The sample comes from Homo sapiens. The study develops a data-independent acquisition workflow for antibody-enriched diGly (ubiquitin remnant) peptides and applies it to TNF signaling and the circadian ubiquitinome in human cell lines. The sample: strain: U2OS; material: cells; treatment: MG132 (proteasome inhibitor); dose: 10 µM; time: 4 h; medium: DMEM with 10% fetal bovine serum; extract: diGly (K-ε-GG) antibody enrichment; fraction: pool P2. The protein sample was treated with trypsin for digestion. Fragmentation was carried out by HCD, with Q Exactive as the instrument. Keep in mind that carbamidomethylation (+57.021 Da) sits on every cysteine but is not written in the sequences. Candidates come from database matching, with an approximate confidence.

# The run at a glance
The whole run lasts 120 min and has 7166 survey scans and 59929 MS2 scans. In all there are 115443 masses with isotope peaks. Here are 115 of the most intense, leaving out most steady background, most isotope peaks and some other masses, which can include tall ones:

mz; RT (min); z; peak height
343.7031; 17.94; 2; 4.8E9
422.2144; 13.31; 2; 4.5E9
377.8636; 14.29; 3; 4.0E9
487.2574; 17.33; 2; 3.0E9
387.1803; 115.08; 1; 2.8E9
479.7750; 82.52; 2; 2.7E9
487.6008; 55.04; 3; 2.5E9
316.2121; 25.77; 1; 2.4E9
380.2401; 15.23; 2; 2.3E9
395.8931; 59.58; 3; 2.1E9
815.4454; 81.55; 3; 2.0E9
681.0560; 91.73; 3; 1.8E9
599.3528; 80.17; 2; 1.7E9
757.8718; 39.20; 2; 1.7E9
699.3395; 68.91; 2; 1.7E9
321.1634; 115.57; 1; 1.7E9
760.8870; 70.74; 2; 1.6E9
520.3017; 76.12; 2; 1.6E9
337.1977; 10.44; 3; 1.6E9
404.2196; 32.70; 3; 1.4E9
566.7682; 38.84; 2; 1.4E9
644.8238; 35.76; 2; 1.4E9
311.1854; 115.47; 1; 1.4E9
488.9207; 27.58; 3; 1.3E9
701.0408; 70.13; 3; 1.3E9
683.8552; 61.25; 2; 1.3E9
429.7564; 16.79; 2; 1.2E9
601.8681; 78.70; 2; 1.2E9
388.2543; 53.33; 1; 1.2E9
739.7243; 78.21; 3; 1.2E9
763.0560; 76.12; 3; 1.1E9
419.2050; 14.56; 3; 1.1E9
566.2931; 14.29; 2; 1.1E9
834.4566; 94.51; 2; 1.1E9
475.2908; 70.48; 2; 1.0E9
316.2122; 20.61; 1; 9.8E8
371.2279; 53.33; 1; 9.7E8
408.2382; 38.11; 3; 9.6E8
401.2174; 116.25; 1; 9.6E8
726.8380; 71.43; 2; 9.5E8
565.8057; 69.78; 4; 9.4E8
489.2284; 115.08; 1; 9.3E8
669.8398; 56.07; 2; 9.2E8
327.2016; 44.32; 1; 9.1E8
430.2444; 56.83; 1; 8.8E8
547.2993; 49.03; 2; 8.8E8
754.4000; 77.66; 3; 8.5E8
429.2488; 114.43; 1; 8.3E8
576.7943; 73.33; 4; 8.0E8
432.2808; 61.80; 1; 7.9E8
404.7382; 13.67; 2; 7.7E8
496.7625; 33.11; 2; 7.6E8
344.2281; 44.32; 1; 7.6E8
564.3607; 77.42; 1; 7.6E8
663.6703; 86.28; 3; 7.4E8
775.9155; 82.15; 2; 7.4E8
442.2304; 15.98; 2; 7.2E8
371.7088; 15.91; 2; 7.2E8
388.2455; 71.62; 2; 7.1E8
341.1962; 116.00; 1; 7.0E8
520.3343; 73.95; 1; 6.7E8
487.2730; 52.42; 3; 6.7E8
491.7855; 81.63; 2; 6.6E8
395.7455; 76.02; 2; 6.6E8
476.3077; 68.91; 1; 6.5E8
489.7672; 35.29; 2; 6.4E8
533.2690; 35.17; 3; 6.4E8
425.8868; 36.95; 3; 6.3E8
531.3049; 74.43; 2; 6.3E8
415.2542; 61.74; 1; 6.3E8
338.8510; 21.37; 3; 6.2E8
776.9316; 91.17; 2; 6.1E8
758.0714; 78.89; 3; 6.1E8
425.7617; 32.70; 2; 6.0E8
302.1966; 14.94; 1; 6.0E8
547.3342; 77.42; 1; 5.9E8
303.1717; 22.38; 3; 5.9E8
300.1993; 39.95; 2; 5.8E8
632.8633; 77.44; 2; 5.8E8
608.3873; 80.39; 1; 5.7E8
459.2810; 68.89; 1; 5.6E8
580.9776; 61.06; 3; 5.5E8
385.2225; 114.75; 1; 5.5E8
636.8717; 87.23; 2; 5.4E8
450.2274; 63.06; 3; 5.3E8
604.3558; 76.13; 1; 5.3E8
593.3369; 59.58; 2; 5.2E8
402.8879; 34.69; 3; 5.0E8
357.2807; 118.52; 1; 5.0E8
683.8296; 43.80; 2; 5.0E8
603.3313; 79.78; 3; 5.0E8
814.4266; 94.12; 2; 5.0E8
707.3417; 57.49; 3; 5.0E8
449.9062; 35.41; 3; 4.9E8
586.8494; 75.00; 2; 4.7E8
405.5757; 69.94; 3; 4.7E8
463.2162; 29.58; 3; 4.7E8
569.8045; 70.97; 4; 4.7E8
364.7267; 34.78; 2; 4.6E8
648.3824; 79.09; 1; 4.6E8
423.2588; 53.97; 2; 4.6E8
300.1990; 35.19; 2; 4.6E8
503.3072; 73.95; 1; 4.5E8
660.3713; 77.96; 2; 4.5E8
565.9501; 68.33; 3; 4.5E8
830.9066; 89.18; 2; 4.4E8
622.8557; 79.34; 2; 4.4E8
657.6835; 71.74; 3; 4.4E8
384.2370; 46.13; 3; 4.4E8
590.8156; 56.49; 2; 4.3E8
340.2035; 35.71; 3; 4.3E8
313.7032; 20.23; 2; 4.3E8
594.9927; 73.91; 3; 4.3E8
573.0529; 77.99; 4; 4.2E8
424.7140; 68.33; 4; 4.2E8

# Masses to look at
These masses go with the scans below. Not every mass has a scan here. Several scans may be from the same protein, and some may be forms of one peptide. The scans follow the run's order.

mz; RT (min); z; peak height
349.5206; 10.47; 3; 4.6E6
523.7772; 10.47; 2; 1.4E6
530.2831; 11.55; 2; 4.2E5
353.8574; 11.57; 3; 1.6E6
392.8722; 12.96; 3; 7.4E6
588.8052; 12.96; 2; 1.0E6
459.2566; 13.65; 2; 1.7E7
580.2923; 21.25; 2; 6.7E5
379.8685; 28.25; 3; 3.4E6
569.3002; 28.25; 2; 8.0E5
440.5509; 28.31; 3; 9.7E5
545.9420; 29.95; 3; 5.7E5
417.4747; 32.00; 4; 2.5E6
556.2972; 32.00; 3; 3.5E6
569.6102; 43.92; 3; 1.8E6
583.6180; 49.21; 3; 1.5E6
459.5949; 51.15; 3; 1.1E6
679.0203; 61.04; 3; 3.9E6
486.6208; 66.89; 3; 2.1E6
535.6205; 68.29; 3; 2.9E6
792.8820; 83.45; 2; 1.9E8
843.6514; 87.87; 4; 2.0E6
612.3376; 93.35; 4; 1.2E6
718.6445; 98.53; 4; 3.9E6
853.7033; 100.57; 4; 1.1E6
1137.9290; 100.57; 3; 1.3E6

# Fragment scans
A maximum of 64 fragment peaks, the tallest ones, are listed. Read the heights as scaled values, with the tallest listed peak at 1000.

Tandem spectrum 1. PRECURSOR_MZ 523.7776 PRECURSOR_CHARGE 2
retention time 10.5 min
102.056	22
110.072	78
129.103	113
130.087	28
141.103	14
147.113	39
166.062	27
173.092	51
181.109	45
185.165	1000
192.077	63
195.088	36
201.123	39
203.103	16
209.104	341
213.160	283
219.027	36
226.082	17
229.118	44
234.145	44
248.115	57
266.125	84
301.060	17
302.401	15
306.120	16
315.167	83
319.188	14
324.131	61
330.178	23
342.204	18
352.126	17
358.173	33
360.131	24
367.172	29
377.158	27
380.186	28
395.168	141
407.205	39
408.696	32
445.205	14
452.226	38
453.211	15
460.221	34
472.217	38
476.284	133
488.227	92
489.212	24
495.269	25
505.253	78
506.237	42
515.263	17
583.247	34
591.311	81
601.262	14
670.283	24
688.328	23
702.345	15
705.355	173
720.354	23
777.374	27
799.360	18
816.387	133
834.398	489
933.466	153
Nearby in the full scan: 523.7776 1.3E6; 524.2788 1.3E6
Explained peaks: immonium E 102.056; y1-H2O 129.103; y1-NH3 130.087; y1 147.113; a2 185.165; internal VE-CO 201.123; b2 213.160; internal VE 229.118; y2 234.145; internal K(gg)S 330.178; b3 342.204; internal DK(gg) 358.173; y6-H2O++ 408.696; internal DK(gg)S 445.205; internal NDK(gg) 472.217; y3 476.284; precursor-NH3++ 515.263; y4 591.311; internal ENDK(gg) 601.262; y5-NH3 688.328; y5 705.355; y6-H2O 816.387; y6 834.398; y7 933.466
Peptide call: IVENDK(gg)SK (high, 99%)

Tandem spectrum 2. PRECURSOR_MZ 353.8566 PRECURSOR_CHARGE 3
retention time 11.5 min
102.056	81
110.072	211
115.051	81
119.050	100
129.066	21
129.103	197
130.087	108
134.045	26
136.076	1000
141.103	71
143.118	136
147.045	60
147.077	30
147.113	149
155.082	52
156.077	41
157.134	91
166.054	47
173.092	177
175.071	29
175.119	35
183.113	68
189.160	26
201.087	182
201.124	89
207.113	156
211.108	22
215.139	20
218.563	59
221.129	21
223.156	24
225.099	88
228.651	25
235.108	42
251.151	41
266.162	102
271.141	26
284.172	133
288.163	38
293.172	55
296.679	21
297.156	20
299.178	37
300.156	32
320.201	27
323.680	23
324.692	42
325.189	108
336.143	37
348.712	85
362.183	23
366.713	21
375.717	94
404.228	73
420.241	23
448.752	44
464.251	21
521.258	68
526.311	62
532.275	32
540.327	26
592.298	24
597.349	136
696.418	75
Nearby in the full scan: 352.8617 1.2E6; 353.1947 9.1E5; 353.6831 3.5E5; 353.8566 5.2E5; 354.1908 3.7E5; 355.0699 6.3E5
Explained peaks: immonium E 102.056; immonium H 110.072; y1-H2O 129.103; y1-NH3 130.087; immonium Y 136.076; y1 147.113; internal AE-CO 173.092; internal AE 201.087; a2 207.113; b2 235.108; y2-H2O 266.162; y2 284.172; y4++ 299.178; internal AEV 300.156; y5++ 348.712; y6-H2O++ 404.228; y7++ 448.752; y3 526.311; y4 597.349; y5 696.418
Peptide call: YAEVAK(gg)HK (fairly high, 95%)

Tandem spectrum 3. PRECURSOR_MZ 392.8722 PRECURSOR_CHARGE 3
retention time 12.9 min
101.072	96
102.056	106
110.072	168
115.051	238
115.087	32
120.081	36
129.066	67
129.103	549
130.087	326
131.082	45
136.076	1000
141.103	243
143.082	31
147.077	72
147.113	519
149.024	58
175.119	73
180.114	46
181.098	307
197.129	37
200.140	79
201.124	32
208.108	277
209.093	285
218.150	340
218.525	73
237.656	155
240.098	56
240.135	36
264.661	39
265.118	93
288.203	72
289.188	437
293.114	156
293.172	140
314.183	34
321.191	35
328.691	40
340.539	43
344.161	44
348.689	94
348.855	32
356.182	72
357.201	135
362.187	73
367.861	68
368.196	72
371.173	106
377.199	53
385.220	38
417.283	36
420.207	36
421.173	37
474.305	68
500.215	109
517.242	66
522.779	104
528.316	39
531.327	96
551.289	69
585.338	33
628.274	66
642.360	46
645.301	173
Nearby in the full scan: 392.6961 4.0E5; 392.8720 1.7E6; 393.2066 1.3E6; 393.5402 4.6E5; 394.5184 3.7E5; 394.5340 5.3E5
Explained peaks: a1 101.072; immonium E 102.056; internal AA-CO 115.087; y1-H2O 129.103; y1-NH3 130.087; immonium Y 136.076; internal AA 143.082; y1 147.113; y2-H2O 200.140; y2-NH3 201.124; b2-H2O 208.108; b2-NH3 209.093; y2 218.150; internal YE-CO 265.118; y3 289.188; internal YE 293.114; internal K(gg)A 314.183; b3-H2O 371.173; internal K(gg)AA 385.220; internal YEQ 421.173; b4-H2O 500.215; y4 531.327; b5-H2O 628.274; y5-NH3 642.360
Peptide call: QPYEQK(gg)AAK (high, 99%)

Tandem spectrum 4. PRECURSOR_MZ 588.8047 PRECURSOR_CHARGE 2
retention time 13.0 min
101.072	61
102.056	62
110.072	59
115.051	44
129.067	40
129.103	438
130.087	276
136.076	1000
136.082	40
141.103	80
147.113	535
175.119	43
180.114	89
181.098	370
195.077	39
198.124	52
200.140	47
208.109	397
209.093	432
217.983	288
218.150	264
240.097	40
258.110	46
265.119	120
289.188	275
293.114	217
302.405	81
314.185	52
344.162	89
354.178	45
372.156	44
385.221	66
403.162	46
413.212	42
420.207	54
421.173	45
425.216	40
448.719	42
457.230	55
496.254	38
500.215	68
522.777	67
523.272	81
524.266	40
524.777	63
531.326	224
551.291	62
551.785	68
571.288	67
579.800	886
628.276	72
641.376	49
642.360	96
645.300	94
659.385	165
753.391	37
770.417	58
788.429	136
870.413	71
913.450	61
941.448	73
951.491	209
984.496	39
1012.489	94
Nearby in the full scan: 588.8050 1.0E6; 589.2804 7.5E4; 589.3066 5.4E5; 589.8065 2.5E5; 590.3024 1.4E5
Same neutral mass as scan 3, at another charge and at about the same time. Shared peaks include that scan's y1, y2, y3 and y4.
Explained peaks: a1 101.072; immonium E 102.056; y1-H2O 129.103; y1-NH3 130.087; immonium Y 136.076; y1 147.113; a2 198.124; y2-H2O 200.140; b2-H2O 208.109; b2-NH3 209.093; y2 218.150; internal EQ-H2O 240.097; internal EQ 258.110; internal YE-CO 265.119; y3 289.188; internal YE 293.114; internal K(gg)A 314.185; b3-NH3 372.156; internal K(gg)AA 385.221; internal YEQ-H2O 403.162; internal YEQ 421.173; b4-H2O 500.215; y8++ 524.777; y4 531.326; internal EQK(gg)A 571.288; precursor-H2O++ 579.800; b5-H2O 628.276; y5-NH3 642.360; y5 659.385; y6-H2O 770.417; y6 788.429; b6-H2O 870.413; b7-H2O 941.448; y7 951.491; b8-H2O 1012.489
Peptide call: QPYEQK(gg)AAK (high, 99%)

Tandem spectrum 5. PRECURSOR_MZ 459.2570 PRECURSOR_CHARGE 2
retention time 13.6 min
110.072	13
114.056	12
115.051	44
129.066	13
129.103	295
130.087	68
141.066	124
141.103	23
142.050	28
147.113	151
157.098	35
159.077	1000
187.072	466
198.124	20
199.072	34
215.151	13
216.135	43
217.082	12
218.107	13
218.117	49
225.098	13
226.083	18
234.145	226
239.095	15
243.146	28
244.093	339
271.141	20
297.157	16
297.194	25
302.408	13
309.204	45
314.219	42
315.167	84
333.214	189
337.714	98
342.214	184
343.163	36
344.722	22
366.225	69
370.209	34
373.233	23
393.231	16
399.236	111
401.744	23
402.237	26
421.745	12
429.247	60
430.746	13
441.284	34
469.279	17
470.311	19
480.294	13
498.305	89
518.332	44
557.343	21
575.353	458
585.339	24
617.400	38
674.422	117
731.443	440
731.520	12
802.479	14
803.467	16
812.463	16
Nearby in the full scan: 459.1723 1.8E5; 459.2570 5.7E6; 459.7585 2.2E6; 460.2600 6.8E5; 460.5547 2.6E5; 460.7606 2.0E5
Explained peaks: internal AG 129.066; y1-H2O 129.103; y1-NH3 130.087; y1 147.113; internal GV 157.098; a2 159.077; b2 187.072; y2-H2O 216.135; b3-H2O 226.083; y2 234.145; b3 244.093; internal VK(gg)-CO 314.219; a4 315.167; y3 333.214; y5++ 337.714; internal VK(gg) 342.214; b4 343.163; y6++ 366.225; y7-NH3++ 393.231; internal GVK(gg) 399.236; y7++ 401.744; internal K(gg)VS 429.247; internal VK(gg)V 441.284; internal GVK(gg)V 498.305; y4-H2O 557.343; y4 575.353; y5 674.422; y6 731.443; y7 802.479
Peptide call: DAGVK(gg)VSK (high, 99%)

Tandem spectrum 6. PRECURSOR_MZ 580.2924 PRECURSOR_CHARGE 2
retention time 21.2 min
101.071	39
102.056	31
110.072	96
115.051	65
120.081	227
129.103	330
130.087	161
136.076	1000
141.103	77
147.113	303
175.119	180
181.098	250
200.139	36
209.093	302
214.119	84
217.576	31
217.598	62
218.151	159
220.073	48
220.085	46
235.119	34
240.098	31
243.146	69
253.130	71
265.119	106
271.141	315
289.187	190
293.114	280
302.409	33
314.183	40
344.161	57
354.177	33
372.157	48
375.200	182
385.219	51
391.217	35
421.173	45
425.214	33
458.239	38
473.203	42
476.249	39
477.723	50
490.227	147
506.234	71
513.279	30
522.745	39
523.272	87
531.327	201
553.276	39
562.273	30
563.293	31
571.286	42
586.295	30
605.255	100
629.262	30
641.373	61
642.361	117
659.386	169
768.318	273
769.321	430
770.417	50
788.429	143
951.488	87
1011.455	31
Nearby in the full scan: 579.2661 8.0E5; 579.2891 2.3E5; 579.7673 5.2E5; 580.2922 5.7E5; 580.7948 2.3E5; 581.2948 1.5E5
Compared with scan 3, the neutral mass is about 17.02 Da lighter. The peaks in common include scan 3's y1, y2, y3 and y4.
Explained peaks: immonium Q 101.071; immonium E 102.056; y1-H2O 129.103; y1-NH3 130.087; immonium Y 136.076; y1 147.113; a2 181.098; y2-H2O 200.139; b2 209.093; y2 218.151; internal YE-CO 265.119; y3 289.187; internal YE 293.114; internal K(gg)A 314.183; a3 344.161; b3 372.157; internal K(gg)AA 385.219; internal YEQ 421.173; y7++ 476.249; internal QK(gg)AA 513.279; y4 531.327; precursor-H2O++ 571.286; b5 629.262; y5-NH3 642.361; y5 659.386; y6-H2O 770.417; y6 788.429; y7 951.488
Peptide call: (pyro)-QPYEQK(gg)AAK (high, 99%)

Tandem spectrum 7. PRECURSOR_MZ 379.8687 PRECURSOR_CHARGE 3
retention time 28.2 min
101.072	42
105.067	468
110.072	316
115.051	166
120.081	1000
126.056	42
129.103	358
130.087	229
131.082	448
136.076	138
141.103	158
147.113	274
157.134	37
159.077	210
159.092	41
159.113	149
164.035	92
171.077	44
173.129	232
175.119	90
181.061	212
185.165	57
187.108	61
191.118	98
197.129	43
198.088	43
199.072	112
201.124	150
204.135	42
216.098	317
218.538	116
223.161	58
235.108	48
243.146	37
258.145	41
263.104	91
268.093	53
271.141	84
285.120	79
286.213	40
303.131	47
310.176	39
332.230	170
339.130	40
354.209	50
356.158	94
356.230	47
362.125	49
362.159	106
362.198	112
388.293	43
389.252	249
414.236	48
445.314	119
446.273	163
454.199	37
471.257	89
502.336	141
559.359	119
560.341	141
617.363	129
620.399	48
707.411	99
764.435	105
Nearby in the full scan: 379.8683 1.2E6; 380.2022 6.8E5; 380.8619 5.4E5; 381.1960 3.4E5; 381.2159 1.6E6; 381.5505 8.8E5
Explained peaks: immonium Q 101.072; immonium F 120.081; y1-H2O 129.103; y1-NH3 130.087; y1 147.113; b2-H2O 198.088; b2-NH3 199.072; b2 216.098; b3-H2O 285.120; b3 303.131; b4-H2O 356.158; y2 389.252; internal DLK(gg) 471.257; y3 502.336; y4 617.363; y5 764.435
Peptide call: SQSAFDLK(gg)K (high, 99%)

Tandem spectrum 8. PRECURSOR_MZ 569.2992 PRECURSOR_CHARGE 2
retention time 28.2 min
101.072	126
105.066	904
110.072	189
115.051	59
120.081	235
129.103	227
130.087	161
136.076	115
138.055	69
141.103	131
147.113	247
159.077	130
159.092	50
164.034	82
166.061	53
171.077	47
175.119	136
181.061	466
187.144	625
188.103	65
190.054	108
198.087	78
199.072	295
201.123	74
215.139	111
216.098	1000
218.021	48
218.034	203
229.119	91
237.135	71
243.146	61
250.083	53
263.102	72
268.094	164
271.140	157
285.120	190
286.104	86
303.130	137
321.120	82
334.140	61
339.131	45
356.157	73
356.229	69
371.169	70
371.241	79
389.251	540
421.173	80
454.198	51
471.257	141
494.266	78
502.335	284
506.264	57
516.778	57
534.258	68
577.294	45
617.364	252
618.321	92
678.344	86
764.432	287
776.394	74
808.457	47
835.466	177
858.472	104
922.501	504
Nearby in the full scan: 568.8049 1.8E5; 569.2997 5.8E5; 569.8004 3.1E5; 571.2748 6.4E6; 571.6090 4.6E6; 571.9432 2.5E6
The same neutral mass as scan 7, in a different charge state and at about the same time. Shared peaks include that scan's b2, b3, y1, y2, y3, y4 and y5.
Explained peaks: immonium Q 101.072; immonium F 120.081; y1-H2O 129.103; y1-NH3 130.087; y1 147.113; internal SA 159.077; a2 188.103; b2-H2O 198.087; b2-NH3 199.072; internal DL-CO 201.123; b2 216.098; internal DL 229.119; internal FD 263.102; b3-H2O 285.120; b3-NH3 286.104; b3 303.130; internal AFD 334.140; b4-H2O 356.157; internal LK(gg) 356.229; y2-H2O 371.241; y2 389.251; internal SAFD 421.173; internal DLK(gg) 471.257; y3 502.335; y8-H2O++ 516.778; y4 617.364; y5 764.432; y6 835.466; y7 922.501
Peptide call: SQSAFDLK(gg)K (high, 99%)

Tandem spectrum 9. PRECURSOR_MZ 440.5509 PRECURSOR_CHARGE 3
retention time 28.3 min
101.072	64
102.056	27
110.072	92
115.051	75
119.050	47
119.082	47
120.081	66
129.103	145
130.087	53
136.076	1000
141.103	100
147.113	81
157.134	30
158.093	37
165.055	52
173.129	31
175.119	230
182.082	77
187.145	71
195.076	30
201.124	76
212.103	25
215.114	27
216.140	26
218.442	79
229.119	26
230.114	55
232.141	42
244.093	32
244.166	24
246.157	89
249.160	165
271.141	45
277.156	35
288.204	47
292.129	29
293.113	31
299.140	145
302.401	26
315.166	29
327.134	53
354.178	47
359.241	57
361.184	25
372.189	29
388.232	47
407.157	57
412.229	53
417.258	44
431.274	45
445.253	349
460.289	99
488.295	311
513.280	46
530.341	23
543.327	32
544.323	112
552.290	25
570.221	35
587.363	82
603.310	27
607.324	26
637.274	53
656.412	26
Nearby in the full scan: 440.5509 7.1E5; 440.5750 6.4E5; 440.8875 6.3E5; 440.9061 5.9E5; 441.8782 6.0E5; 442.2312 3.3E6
Explained peaks: immonium E 102.056; immonium Y 136.076; y1-NH3 158.093; y1 175.119; a2 299.140; b2 327.134; internal YEN 407.157; y2 417.258; y3 488.295; b4 570.221; y4 587.363
Peptide call: YYENYVAK(gg)R (fairly high, 90%)

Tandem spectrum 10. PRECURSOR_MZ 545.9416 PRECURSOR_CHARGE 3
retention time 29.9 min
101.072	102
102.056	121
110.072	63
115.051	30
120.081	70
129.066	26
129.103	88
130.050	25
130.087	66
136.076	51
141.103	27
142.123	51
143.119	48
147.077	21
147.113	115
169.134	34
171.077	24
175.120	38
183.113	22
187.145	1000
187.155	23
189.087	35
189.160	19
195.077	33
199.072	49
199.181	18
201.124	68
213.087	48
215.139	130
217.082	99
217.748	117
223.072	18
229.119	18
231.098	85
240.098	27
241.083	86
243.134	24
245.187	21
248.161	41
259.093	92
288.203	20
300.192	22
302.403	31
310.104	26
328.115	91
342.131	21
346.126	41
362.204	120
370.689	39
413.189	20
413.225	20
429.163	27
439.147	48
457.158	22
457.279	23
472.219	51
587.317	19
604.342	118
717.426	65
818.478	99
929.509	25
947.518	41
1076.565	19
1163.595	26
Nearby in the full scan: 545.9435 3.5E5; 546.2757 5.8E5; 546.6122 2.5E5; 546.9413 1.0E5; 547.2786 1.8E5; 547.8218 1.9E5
Explained peaks: immonium E 102.056; y1-H2O 129.103; y1-NH3 130.087; y1 147.113; a2 187.145; internal ES-CO 189.087; internal ES-H2O 199.072; internal ET-H2O 213.087; b2 215.139; internal ES 217.082; internal ET 231.098; internal EE-H2O 241.083; internal IE 243.134; y2 248.161; internal EE 259.093; internal EES-H2O 328.115; internal EES 346.126; y3 362.204; internal TLK(gg) 457.279; y4-NH3 587.317; y4 604.342; y5 717.426; y6 818.478; y7-H2O 929.509; y7 947.518; y8 1076.565; y9 1163.595
Peptide call: TIEESEETLK(gg)NTK (high, 99%)

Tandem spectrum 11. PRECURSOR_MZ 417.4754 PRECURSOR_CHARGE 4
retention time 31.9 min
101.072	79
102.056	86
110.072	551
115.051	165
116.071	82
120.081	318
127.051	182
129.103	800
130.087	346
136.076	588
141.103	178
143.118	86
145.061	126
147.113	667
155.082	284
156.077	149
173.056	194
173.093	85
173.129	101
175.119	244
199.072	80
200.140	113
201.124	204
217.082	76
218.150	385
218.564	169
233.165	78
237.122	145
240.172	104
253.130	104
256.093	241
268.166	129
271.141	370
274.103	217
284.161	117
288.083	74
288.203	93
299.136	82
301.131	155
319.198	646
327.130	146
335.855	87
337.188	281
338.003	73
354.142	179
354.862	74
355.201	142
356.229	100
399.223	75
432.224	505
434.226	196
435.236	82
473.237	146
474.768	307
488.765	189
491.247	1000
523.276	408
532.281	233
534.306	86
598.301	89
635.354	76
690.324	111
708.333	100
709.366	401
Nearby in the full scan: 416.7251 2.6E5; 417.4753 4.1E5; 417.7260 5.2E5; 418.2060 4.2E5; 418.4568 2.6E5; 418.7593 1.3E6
Explained peaks: immonium E 102.056; immonium H 110.072; y1-H2O 129.103; y1-NH3 130.087; internal GD-CO 145.061; y1 147.113; internal PG 155.082; internal GD 173.056; internal TA 173.093; internal SE-H2O 199.072; y2-H2O 200.140; y2-NH3 201.124; internal SE 217.082; y2 218.150; internal GDT-H2O 256.093; internal PGL 268.166; internal GDT 274.103; y3 319.198; internal SEH 354.142; internal PGLS 355.201; b2 356.229; b7++ 432.224; y4 434.226; y5-H2O 473.237; b8++ 488.765; y5 491.247; b9-H2O++ 523.276; b9++ 532.281; b5 709.366
Peptide call: IK(gg)SEHPGLSIGDTAK (high, 99%)

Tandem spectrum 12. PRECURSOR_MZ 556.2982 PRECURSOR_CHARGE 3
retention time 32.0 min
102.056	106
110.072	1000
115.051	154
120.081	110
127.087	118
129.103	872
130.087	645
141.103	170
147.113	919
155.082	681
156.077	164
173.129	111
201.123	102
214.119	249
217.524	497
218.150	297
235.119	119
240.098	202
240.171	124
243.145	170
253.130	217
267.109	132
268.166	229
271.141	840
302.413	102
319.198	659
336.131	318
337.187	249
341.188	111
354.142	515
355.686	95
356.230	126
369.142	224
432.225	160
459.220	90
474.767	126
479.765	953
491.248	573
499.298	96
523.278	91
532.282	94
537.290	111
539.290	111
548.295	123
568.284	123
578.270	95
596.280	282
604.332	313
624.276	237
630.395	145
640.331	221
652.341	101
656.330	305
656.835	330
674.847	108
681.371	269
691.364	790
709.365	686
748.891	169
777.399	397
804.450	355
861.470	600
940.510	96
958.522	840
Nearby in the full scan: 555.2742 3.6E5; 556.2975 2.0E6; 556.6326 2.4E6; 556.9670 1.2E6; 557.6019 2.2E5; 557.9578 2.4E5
The same neutral mass as scan 11, in a different charge state and at about the same time. Recurring here: that scan's b2, b5, b7++, b9++, y1, y2, y3 and y5.
Explained peaks: immonium E 102.056; immonium H 110.072; internal PG-CO 127.087; y1-H2O 129.103; y1-NH3 130.087; y1 147.113; internal PG 155.082; y2-NH3 201.123; y2 218.150; internal HP 235.119; internal EH 267.109; internal PGL 268.166; y3 319.198; internal SEH-H2O 336.131; internal SEH 354.142; b2 356.230; b7++ 432.225; internal K(gg)SE 459.220; y10++ 479.765; y5 491.248; b9-H2O++ 523.278; b9++ 532.282; y11-H2O++ 539.290; y11++ 548.295; internal K(gg)SEH 596.280; y6 604.332; y13++ 656.330; y13++ M+1 656.835; b12++ 674.847; a5 681.371; y7 691.364; b5 709.365; y14++ 777.399; y8 804.450; y9 861.470; y10-H2O 940.510; y10 958.522
Peptide call: IK(gg)SEHPGLSIGDTAK (high, 99%)

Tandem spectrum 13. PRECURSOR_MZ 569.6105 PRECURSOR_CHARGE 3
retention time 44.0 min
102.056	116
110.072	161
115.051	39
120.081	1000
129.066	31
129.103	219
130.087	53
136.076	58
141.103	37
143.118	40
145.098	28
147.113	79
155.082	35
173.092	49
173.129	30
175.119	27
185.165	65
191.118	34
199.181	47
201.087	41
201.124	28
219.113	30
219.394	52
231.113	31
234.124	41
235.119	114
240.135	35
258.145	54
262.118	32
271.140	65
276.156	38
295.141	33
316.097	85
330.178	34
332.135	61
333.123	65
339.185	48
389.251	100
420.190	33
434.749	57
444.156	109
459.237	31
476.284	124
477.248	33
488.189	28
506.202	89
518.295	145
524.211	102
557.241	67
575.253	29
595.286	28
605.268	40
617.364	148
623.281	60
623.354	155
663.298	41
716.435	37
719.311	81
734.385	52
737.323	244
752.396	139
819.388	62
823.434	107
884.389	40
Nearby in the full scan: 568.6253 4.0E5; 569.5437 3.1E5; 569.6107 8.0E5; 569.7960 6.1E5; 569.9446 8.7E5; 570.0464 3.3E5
Explained peaks: immonium E 102.056; immonium H 110.072; immonium F 120.081; y1-H2O 129.103; y1-NH3 130.087; y1 147.113; internal AE-CO 173.092; internal FA-CO 191.118; internal AE 201.087; internal FA 219.113; internal NF-CO 234.124; b2 235.119; internal NF 262.118; internal SK(gg) 330.178; b3-H2O 332.135; y2 389.251; internal FSK(gg)-H2O 459.237; y3 476.284; internal FSK(gg) 477.248; b5-H2O 506.202; b5 524.211; a6 595.286; b6-H2O 605.268; b6 623.281; y4 623.354; b7-H2O 719.311; y5-H2O 734.385; b7 737.323; y5 752.396; y6 823.434; b8 884.389
Peptide call: HPDSSVNFAEFSK(gg)K (high, 99%)

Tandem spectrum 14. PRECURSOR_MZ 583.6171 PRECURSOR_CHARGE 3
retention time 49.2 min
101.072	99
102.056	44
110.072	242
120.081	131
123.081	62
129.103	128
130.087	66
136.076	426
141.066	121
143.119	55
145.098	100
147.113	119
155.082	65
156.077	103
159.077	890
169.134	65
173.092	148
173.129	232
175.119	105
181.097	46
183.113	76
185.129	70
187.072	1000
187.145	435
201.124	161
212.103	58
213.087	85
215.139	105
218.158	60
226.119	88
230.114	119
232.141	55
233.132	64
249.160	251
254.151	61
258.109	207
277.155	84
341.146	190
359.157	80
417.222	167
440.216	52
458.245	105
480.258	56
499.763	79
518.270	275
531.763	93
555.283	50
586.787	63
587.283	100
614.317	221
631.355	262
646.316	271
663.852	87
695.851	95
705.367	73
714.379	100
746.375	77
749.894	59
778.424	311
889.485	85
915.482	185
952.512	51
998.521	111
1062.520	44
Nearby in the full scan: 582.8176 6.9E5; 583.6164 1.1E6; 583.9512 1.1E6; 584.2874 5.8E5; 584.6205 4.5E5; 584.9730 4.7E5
Explained peaks: immonium Q 101.072; immonium H 110.072; immonium F 120.081; internal AT-CO 145.098; internal AT-H2O 155.082; a2 159.077; internal AT 173.092; internal TV-CO 173.129; y1 175.119; internal TV-H2O 183.113; b2 187.072; internal LT-CO 187.145; internal TV 201.124; internal LT 215.139; a3 230.114; y2 232.141; b3 258.109; b4-H2O 341.146; b4 359.157; y4 417.222; b5-H2O 440.216; y8++ 458.245; y9-CH4SO++ 499.763; y5 518.270; y9++ 531.763; y10-H2O++ 586.787; y10-NH3++ 587.283; y11-CH4SO++ 614.317; y6 631.355; y11++ 646.316; y12-CH4SO++ 663.852; y12++ 695.851; y13-CH4SO++ 714.379; y13++ 746.375; y7 778.424; y8 915.482; y9-CH4SO 998.521; y9 1062.520
Peptide call: DAATVTQM(ox)HFLTGQGR (high, 99%)

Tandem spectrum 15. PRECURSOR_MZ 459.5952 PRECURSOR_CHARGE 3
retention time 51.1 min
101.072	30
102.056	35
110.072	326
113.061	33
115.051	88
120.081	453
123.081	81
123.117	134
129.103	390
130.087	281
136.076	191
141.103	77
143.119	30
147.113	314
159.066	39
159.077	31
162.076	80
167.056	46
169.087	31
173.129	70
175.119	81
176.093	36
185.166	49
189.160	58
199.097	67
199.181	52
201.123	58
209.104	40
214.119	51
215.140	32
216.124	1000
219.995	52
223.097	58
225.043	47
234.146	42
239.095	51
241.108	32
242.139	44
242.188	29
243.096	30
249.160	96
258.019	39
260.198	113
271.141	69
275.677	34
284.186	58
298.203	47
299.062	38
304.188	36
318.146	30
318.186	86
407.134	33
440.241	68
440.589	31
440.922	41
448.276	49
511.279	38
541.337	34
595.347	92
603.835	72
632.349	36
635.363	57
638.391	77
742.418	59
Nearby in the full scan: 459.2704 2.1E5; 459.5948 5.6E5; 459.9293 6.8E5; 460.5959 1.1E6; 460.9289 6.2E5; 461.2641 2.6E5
Explained peaks: immonium H 110.072; immonium F 120.081; y1-H2O 129.103; y1-NH3 130.087; y1 147.113; y2-H2O 242.188; y2 260.198; b5++ 318.186; y7++ 440.241; y4 448.276; y9++ 511.279; y5 595.347; y10++ 632.349; b5 635.363; y6 742.418
Peptide call: IK(gg)AAHFFSTLK (high, 99%)

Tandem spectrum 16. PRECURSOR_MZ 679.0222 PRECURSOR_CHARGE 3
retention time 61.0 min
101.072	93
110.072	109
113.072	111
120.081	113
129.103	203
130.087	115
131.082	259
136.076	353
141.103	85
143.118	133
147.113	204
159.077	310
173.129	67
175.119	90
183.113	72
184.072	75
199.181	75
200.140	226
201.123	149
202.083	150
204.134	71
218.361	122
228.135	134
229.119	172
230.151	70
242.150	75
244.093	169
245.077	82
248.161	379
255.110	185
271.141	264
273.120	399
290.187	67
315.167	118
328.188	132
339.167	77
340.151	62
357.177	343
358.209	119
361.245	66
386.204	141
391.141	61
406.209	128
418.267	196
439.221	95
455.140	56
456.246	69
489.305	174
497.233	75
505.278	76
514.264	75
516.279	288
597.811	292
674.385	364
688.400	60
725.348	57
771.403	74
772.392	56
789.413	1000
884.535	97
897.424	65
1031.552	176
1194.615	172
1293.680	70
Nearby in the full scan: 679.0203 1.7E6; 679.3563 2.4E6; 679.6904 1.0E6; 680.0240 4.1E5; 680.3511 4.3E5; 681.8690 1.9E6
Explained peaks: immonium Q 101.072; y1-H2O 129.103; y1-NH3 130.087; a2 131.082; immonium Y 136.076; y1 147.113; b2 159.077; internal SN-H2O 184.072; internal NL-CO 200.140; y4-NH3++ 201.123; internal SN 202.083; internal NL 228.135; internal DL 229.119; y2-H2O 230.151; internal LQ 242.150; internal QD 244.093; y2 248.161; b3-H2O 255.110; b3 273.120; internal SNL 315.167; internal DLV 328.188; internal LQD 357.177; a4 358.209; y3 361.245; b4 386.204; internal YK(gg) 406.209; y4 418.267; internal QDLV 456.246; y5 489.305; b5-NH3 497.233; internal VYK(gg) 505.278; b5 514.264; y9++ 516.279; y10++ 597.811; y7 674.385; b7-NH3 725.348; y8-H2O 771.403; y8-NH3 772.392; y8 789.413; y9 1031.552; y10 1194.615; y11 1293.680
Peptide call: ASNLQDLVYK(gg)N(deam)GQAGITK (fairly high, 90%)

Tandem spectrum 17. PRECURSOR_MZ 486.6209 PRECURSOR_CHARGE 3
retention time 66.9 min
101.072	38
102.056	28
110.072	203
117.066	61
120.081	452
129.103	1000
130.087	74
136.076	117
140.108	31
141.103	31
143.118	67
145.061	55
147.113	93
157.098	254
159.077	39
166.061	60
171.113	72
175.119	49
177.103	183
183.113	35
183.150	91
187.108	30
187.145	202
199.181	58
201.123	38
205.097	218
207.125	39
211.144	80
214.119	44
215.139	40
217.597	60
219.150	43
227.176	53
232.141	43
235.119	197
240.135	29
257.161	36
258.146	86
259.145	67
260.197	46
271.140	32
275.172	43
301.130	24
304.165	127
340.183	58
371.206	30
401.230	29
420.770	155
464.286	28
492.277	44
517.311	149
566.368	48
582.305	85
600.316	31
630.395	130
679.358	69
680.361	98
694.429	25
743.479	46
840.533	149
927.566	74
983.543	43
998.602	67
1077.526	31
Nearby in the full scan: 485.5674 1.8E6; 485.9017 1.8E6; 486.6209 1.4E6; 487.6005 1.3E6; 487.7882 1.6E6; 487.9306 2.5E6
Explained peaks: immonium Q 101.072; immonium F 120.081; a2 129.103; y1-NH3 130.087; internal VA-CO 143.118; y1 147.113; b2 157.098; internal AS 159.077; internal VA 171.113; internal GF-CO 177.103; internal PL-CO 183.150; internal LL-CO 199.181; internal GF 205.097; internal PL 211.144; b3 214.119; internal LL 227.176; y2-H2O 257.161; y2-NH3 258.146; y2 275.172; internal VGF 304.165; internal K(gg)Q 371.206; y6++ 420.770; y7++ 464.286; y3 517.311; internal PLLK(gg) 566.368; b7-H2O 600.316; y4 630.395; internal PLLK(gg)Q 694.429; y5 743.479; y6 840.533; y7 927.566; y8 998.602
Peptide call: GVGFVASPLLK(gg)QK (high, 99%)

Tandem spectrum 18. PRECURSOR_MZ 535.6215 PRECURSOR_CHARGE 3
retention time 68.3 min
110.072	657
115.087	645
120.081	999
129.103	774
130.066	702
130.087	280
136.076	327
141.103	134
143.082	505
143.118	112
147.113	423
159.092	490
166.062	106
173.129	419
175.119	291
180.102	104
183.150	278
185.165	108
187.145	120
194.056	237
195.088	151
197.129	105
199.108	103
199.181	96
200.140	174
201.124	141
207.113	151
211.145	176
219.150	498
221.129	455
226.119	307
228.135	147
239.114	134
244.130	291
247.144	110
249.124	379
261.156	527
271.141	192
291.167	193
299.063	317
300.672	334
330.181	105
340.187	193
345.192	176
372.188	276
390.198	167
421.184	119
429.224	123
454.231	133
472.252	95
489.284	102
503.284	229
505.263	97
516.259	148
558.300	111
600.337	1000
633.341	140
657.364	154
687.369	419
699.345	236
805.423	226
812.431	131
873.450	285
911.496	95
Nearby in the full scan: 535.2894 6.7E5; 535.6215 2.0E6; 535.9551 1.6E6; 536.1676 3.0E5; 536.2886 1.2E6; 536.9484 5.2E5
Explained peaks: a2 115.087; immonium F 120.081; y1-H2O 129.103; y1-NH3 130.087; b2 143.082; y1 147.113; immonium W 159.092; internal PL-CO 183.150; internal PL 211.145; internal FV-CO 219.150; internal TF-CO 221.129; b3-H2O 226.119; b3 244.130; internal FV 247.144; internal TF 249.124; y2 261.156; y5++ 300.672; internal PLE 340.187; y3-H2O 372.188; y3 390.198; internal K(gg)W 429.224; internal PLEN 454.231; b5-H2O 472.252; internal FVK(gg) 489.284; y4 503.284; internal K(gg)WS 516.259; y8++ 558.300; y5 600.337; y6 687.369; y7 873.450
Peptide call: AATFVK(gg)WSPLENK (high, 99%)

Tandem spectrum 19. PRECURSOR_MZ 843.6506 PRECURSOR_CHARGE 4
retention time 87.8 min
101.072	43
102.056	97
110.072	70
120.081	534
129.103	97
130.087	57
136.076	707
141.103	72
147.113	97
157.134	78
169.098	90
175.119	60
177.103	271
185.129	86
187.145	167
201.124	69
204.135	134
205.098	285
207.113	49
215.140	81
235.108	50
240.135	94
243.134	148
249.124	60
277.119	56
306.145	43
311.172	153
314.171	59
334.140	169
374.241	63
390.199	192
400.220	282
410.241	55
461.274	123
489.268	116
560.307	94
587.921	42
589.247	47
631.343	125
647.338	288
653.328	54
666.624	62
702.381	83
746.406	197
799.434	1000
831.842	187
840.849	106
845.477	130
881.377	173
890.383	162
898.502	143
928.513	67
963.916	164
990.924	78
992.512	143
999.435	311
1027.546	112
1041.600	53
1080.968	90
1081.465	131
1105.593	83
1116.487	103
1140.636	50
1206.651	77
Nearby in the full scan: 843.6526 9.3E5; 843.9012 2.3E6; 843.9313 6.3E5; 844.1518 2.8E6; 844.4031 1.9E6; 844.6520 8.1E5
Explained peaks: immonium E 102.056; immonium H 110.072; immonium F 120.081; y1-H2O 129.103; y1-NH3 130.087; immonium Y 136.076; internal PA-CO 141.103; y1 147.113; internal AL-CO 157.134; internal PA 169.098; internal AL 185.129; internal AY-CO 207.113; internal LE-CO 215.140; internal AY 235.108; internal PAA 240.135; internal LE 243.134; internal AYA 306.145; internal PAAA 311.172; internal ALE 314.171; y4 390.199; y9++ 400.220; internal PAAAV 410.241; y5 489.268; y6 560.307; b11++ 589.247; y7 631.343; b20+++ 666.624; y8 702.381; y9 799.434; b17-H2O++ 831.842; b17++ 840.849; b18-H2O++ 881.377; b18++ 890.383; y10 898.502; b19++ 963.916; b20-NH3++ 990.924; b20++ 999.435; y11 1027.546; b21++ 1080.968; b21++ M+1 1081.465; b22++ 1116.487; y12 1140.636
Peptide call: DGAHHGPTM(ox)WAGTNSGSVFAYALEVPAAAVGGEK (fairly high, 90%)
Further peaks fit a co-eluting peptide: GFEFTLM(ox)VVGESGLGK (2+, m/z 843.93): y2 204.135; b2 205.098; b3 334.140; y4 374.241; y5 461.274; y7 647.338; y8 746.406; y9 845.477; y10 992.512; y11 1105.593; y12 1206.651

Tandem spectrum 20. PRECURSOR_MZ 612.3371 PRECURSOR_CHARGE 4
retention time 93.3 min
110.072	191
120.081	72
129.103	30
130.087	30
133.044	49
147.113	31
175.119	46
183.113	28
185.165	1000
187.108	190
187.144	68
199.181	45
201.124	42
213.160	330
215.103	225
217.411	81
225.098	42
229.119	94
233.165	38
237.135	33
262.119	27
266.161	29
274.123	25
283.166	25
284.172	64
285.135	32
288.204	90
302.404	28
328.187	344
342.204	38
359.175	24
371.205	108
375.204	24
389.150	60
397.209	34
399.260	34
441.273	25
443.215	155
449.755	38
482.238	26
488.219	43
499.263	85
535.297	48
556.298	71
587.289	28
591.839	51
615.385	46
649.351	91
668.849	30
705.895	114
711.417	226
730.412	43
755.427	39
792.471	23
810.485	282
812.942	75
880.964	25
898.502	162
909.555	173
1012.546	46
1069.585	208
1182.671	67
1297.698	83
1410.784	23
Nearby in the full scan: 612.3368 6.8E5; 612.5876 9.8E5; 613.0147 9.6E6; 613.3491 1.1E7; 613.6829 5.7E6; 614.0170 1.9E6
Explained peaks: immonium H 110.072; immonium F 120.081; y1 175.119; a2 185.165; b2 213.160; y2 288.204; internal VID 328.187; internal VEI 342.204; internal IFN 375.204; internal VVEI 441.273; internal DVVE 443.215; y8++ 449.755; y5 615.385; y6 730.412; y15++ 880.964; y8 898.502; y9 1012.546
Peptide call: VLIFNVHVIDFHNPADVVEIR (fairly high, 90%)

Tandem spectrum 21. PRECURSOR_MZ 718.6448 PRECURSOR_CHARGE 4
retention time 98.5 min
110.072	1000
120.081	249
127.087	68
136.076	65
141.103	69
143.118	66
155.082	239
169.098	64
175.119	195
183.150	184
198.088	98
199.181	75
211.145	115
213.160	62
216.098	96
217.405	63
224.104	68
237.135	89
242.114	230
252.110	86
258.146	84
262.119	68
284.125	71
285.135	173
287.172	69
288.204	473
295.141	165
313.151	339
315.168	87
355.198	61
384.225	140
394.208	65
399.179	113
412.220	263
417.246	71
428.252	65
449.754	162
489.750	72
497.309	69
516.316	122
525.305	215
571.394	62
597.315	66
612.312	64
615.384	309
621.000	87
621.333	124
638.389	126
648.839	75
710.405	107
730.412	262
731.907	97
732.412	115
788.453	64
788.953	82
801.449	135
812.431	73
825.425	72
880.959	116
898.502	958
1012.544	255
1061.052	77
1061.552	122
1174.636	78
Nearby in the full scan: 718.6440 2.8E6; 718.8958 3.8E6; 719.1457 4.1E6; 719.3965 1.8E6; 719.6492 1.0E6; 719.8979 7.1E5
Against scan 20, the neutral mass is about 425.23 Da heavier. Recurring here: scan 20's y1, y2, y5, y6, y8, y8++, y9 and y15++. Moved by the same mass: that scan's b2 to 638.389 (b7 here).
Explained peaks: immonium H 110.072; immonium F 120.081; internal PG-CO 127.087; internal PA-CO 141.103; internal PG 155.082; internal PA 169.098; y1 175.119; a2 183.150; internal GSA-H2O 198.088; b2 211.145; internal VL 213.160; internal GSA 216.098; internal PGS-H2O 224.104; internal VH 237.135; internal PGS 242.114; internal HN 252.110; internal SAV 258.146; internal FN 262.119; internal PAD 284.125; internal FH 285.135; y2 288.204; internal PGSA 313.151; internal GSAV 315.168; b4 355.198; internal FHN 399.179; internal PGSAV 412.220; y3 417.246; y8++ 449.754; a6 497.309; y4 516.316; b6 525.305; y5 615.384; b7 638.389; y11++ 648.839; y6 730.412; b15++ 788.453; b15++ M+1 788.953; y7 801.449; y14++ 812.431; y15++ 880.959; y8 898.502; y9 1012.544; y18++ 1061.052; y18++ M+1 1061.552
Peptide call: IPGSAVLIFNVHVIDFHNPADVVEIR (high, 99%)

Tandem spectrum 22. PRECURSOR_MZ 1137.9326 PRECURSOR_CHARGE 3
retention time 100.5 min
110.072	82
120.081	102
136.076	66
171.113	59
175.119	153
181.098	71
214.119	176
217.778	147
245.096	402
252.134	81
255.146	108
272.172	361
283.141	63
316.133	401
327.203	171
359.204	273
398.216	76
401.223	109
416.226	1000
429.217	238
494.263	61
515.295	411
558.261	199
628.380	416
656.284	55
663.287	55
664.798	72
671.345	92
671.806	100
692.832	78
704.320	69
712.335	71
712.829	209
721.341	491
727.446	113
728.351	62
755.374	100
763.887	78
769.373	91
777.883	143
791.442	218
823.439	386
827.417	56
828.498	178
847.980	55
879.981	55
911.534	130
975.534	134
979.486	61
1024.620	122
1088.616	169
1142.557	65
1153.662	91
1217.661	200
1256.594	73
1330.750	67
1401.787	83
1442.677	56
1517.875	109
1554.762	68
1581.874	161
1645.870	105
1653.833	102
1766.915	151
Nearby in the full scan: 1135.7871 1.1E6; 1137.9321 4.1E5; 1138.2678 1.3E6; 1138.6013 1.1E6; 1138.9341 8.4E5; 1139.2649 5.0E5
Explained peaks: immonium H 110.072; immonium Y 136.076; internal IG 171.113; y1 175.119; b2 214.119; internal PM(ox) 245.096; y2-NH3 255.146; y2 272.172; internal PM(ox)A 316.133; b3 327.203; y3 359.204; y4-H2O 398.216; y4 416.226; internal LPM(ox)A 429.217; y5 515.295; internal PM(ox)ALE 558.261; y6 628.380; internal PM(ox)ALEL 671.345; b12++ 692.832; b13-H2O++ 712.335; b13-NH3++ 712.829; b13++ 721.341; y7 727.446; b14-NH3++ 769.373; b14++ 777.883; y15-CH4SO++ 791.442; y15++ 823.439; b15++ 827.417; y8 828.498; y16-CH4SO++ 847.980; y16++ 879.981; y9-CH4SO 911.534; y9 975.534; b9 979.486; y10-CH4SO 1024.620; y10 1088.616; b10 1142.557; y11-CH4SO 1153.662; y11 1217.661; b11 1256.594; y12 1330.750; y13 1401.787; b14 1554.762; y15-CH4SO 1581.874; y15 1645.870; b15 1653.833; b16 1766.915
Peptide call: VNLIGEHTDYNQGLVLPM(ox)ALELM(ox)TVLVGSPR (high, 99%)

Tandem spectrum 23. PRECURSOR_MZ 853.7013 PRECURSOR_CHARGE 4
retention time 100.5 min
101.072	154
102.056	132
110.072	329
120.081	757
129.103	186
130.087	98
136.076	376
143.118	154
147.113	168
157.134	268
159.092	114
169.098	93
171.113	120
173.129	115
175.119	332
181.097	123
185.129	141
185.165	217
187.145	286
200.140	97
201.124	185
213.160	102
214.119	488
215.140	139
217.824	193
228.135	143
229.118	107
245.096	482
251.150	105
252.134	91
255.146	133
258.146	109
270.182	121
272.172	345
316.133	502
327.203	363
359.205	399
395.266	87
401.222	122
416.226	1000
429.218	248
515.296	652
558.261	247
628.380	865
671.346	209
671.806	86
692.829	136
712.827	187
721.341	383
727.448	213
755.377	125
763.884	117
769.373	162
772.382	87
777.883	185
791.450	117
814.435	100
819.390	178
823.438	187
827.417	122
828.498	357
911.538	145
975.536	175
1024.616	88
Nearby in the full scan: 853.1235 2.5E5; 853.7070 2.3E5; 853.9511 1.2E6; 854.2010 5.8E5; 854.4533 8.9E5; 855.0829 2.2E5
The same neutral mass as scan 22, at another charge and at about the same time. Shared peaks include that scan's y3, y4, y5, y6, y7, y8, y9 and y15++.
Explained peaks: immonium Q 101.072; immonium E 102.056; immonium H 110.072; immonium Y 136.076; internal IG-CO 143.118; internal AL-CO 157.134; internal IG 171.113; internal TV-CO 173.129; y1 175.119; internal AL 185.129; internal LV-CO 185.165; internal NL-CO 200.140; internal TV 201.124; internal LV 213.160; b2 214.119; internal NL 228.135; internal PM(ox) 245.096; y2-NH3 255.146; internal GLV 270.182; y2 272.172; internal PM(ox)A 316.133; b3 327.203; y3 359.205; y4 416.226; internal LPM(ox)A 429.218; y5 515.296; internal PM(ox)ALE 558.261; y6 628.380; internal PM(ox)ALEL 671.346; b12++ 692.829; b13-NH3++ 712.827; b13++ 721.341; y7 727.448; b14-NH3++ 769.373; b14++ 777.883; y15-H2O++ 814.435; y15++ 823.438; b15++ 827.417; y8 828.498; y9-CH4SO 911.538; y9 975.536; y10-CH4SO 1024.616
Peptide call: VNLIGEHTDYNQGLVLPM(ox)ALELM(ox)TVLVGSPR (high, 99%)

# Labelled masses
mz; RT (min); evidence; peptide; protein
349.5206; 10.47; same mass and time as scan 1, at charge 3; IVENDK(gg)SK; SMC2
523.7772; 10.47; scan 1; IVENDK(gg)SK; SMC2
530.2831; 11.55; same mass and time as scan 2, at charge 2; YAEVAK(gg)HK; SMC2
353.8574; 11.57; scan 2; YAEVAK(gg)HK; SMC2
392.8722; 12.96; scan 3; QPYEQK(gg)AAK; HMGB2
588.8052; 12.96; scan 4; QPYEQK(gg)AAK; HMGB2
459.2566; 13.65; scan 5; DAGVK(gg)VSK; AGK
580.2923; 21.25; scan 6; (pyro)-QPYEQK(gg)AAK; HMGB2
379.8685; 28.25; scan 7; SQSAFDLK(gg)K; SMC2
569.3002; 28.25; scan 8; SQSAFDLK(gg)K; SMC2
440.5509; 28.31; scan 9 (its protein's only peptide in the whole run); YYENYVAK(gg)R; RNF41 (rests on one peptide)
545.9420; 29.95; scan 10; TIEESEETLK(gg)NTK; SMC2
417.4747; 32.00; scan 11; IK(gg)SEHPGLSIGDTAK; HMGB2
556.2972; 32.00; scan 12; IK(gg)SEHPGLSIGDTAK; HMGB2
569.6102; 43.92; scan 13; HPDSSVNFAEFSK(gg)K; HMGB2
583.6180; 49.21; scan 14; DAATVTQM(ox)HFLTGQGR; LLGL1
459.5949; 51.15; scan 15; IK(gg)AAHFFSTLK; AGK
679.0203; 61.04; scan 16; ASNLQDLVYK(gg)N(deam)GQAGITK; SMC2
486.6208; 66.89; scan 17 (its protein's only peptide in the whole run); GVGFVASPLLK(gg)QK; ARSB (rests on one peptide)
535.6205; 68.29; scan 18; AATFVK(gg)WSPLENK; ARPC1A
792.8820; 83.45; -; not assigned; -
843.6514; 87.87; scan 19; DGAHHGPTM(ox)WAGTNSGSVFAYALEVPAAAVGGEK; LLGL1
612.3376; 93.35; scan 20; VLIFNVHVIDFHNPADVVEIR; FKBP10
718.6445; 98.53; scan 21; IPGSAVLIFNVHVIDFHNPADVVEIR; FKBP10
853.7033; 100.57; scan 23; VNLIGEHTDYNQGLVLPM(ox)ALELM(ox)TVLVGSPR; GALK1
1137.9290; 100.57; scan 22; VNLIGEHTDYNQGLVLPM(ox)ALELM(ox)TVLVGSPR; GALK1

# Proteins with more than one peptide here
- Scans 1, 2, 7, 8, 10 and 16: 5 peptides of Structural maintenance of chromosomes protein 2 (SMC2, O95347). These scans cover residues 59-76, 313-321, 751-763, 893-900 and 1007-1014 of its 1197 residues.
- Scans 3, 4, 6, 11, 12 and 13: 3 peptides of High mobility group protein B2 (HMGB2, P26583). These scans cover residues 31-44, 113-127 and 142-150 of its 209 residues.
- Scans 5 and 15: 2 peptides of Acylglycerol kinase, mitochondrial (AGK, Q53H12). These scans cover residues 216-223 and 232-242 of its 422 residues.
- Scans 14 and 19: 2 peptides of Lethal(2) giant larvae protein homolog 1 (LLGL1, Q15334). These scans cover residues 74-89 and 735-768 of its 1064 residues.
- Scans 20 and 21: 2 peptides of Peptidyl-prolyl cis-trans isomerase FKBP10 (FKBP10, Q96AY3). These scans cover residues 358-383 of its 582 residues.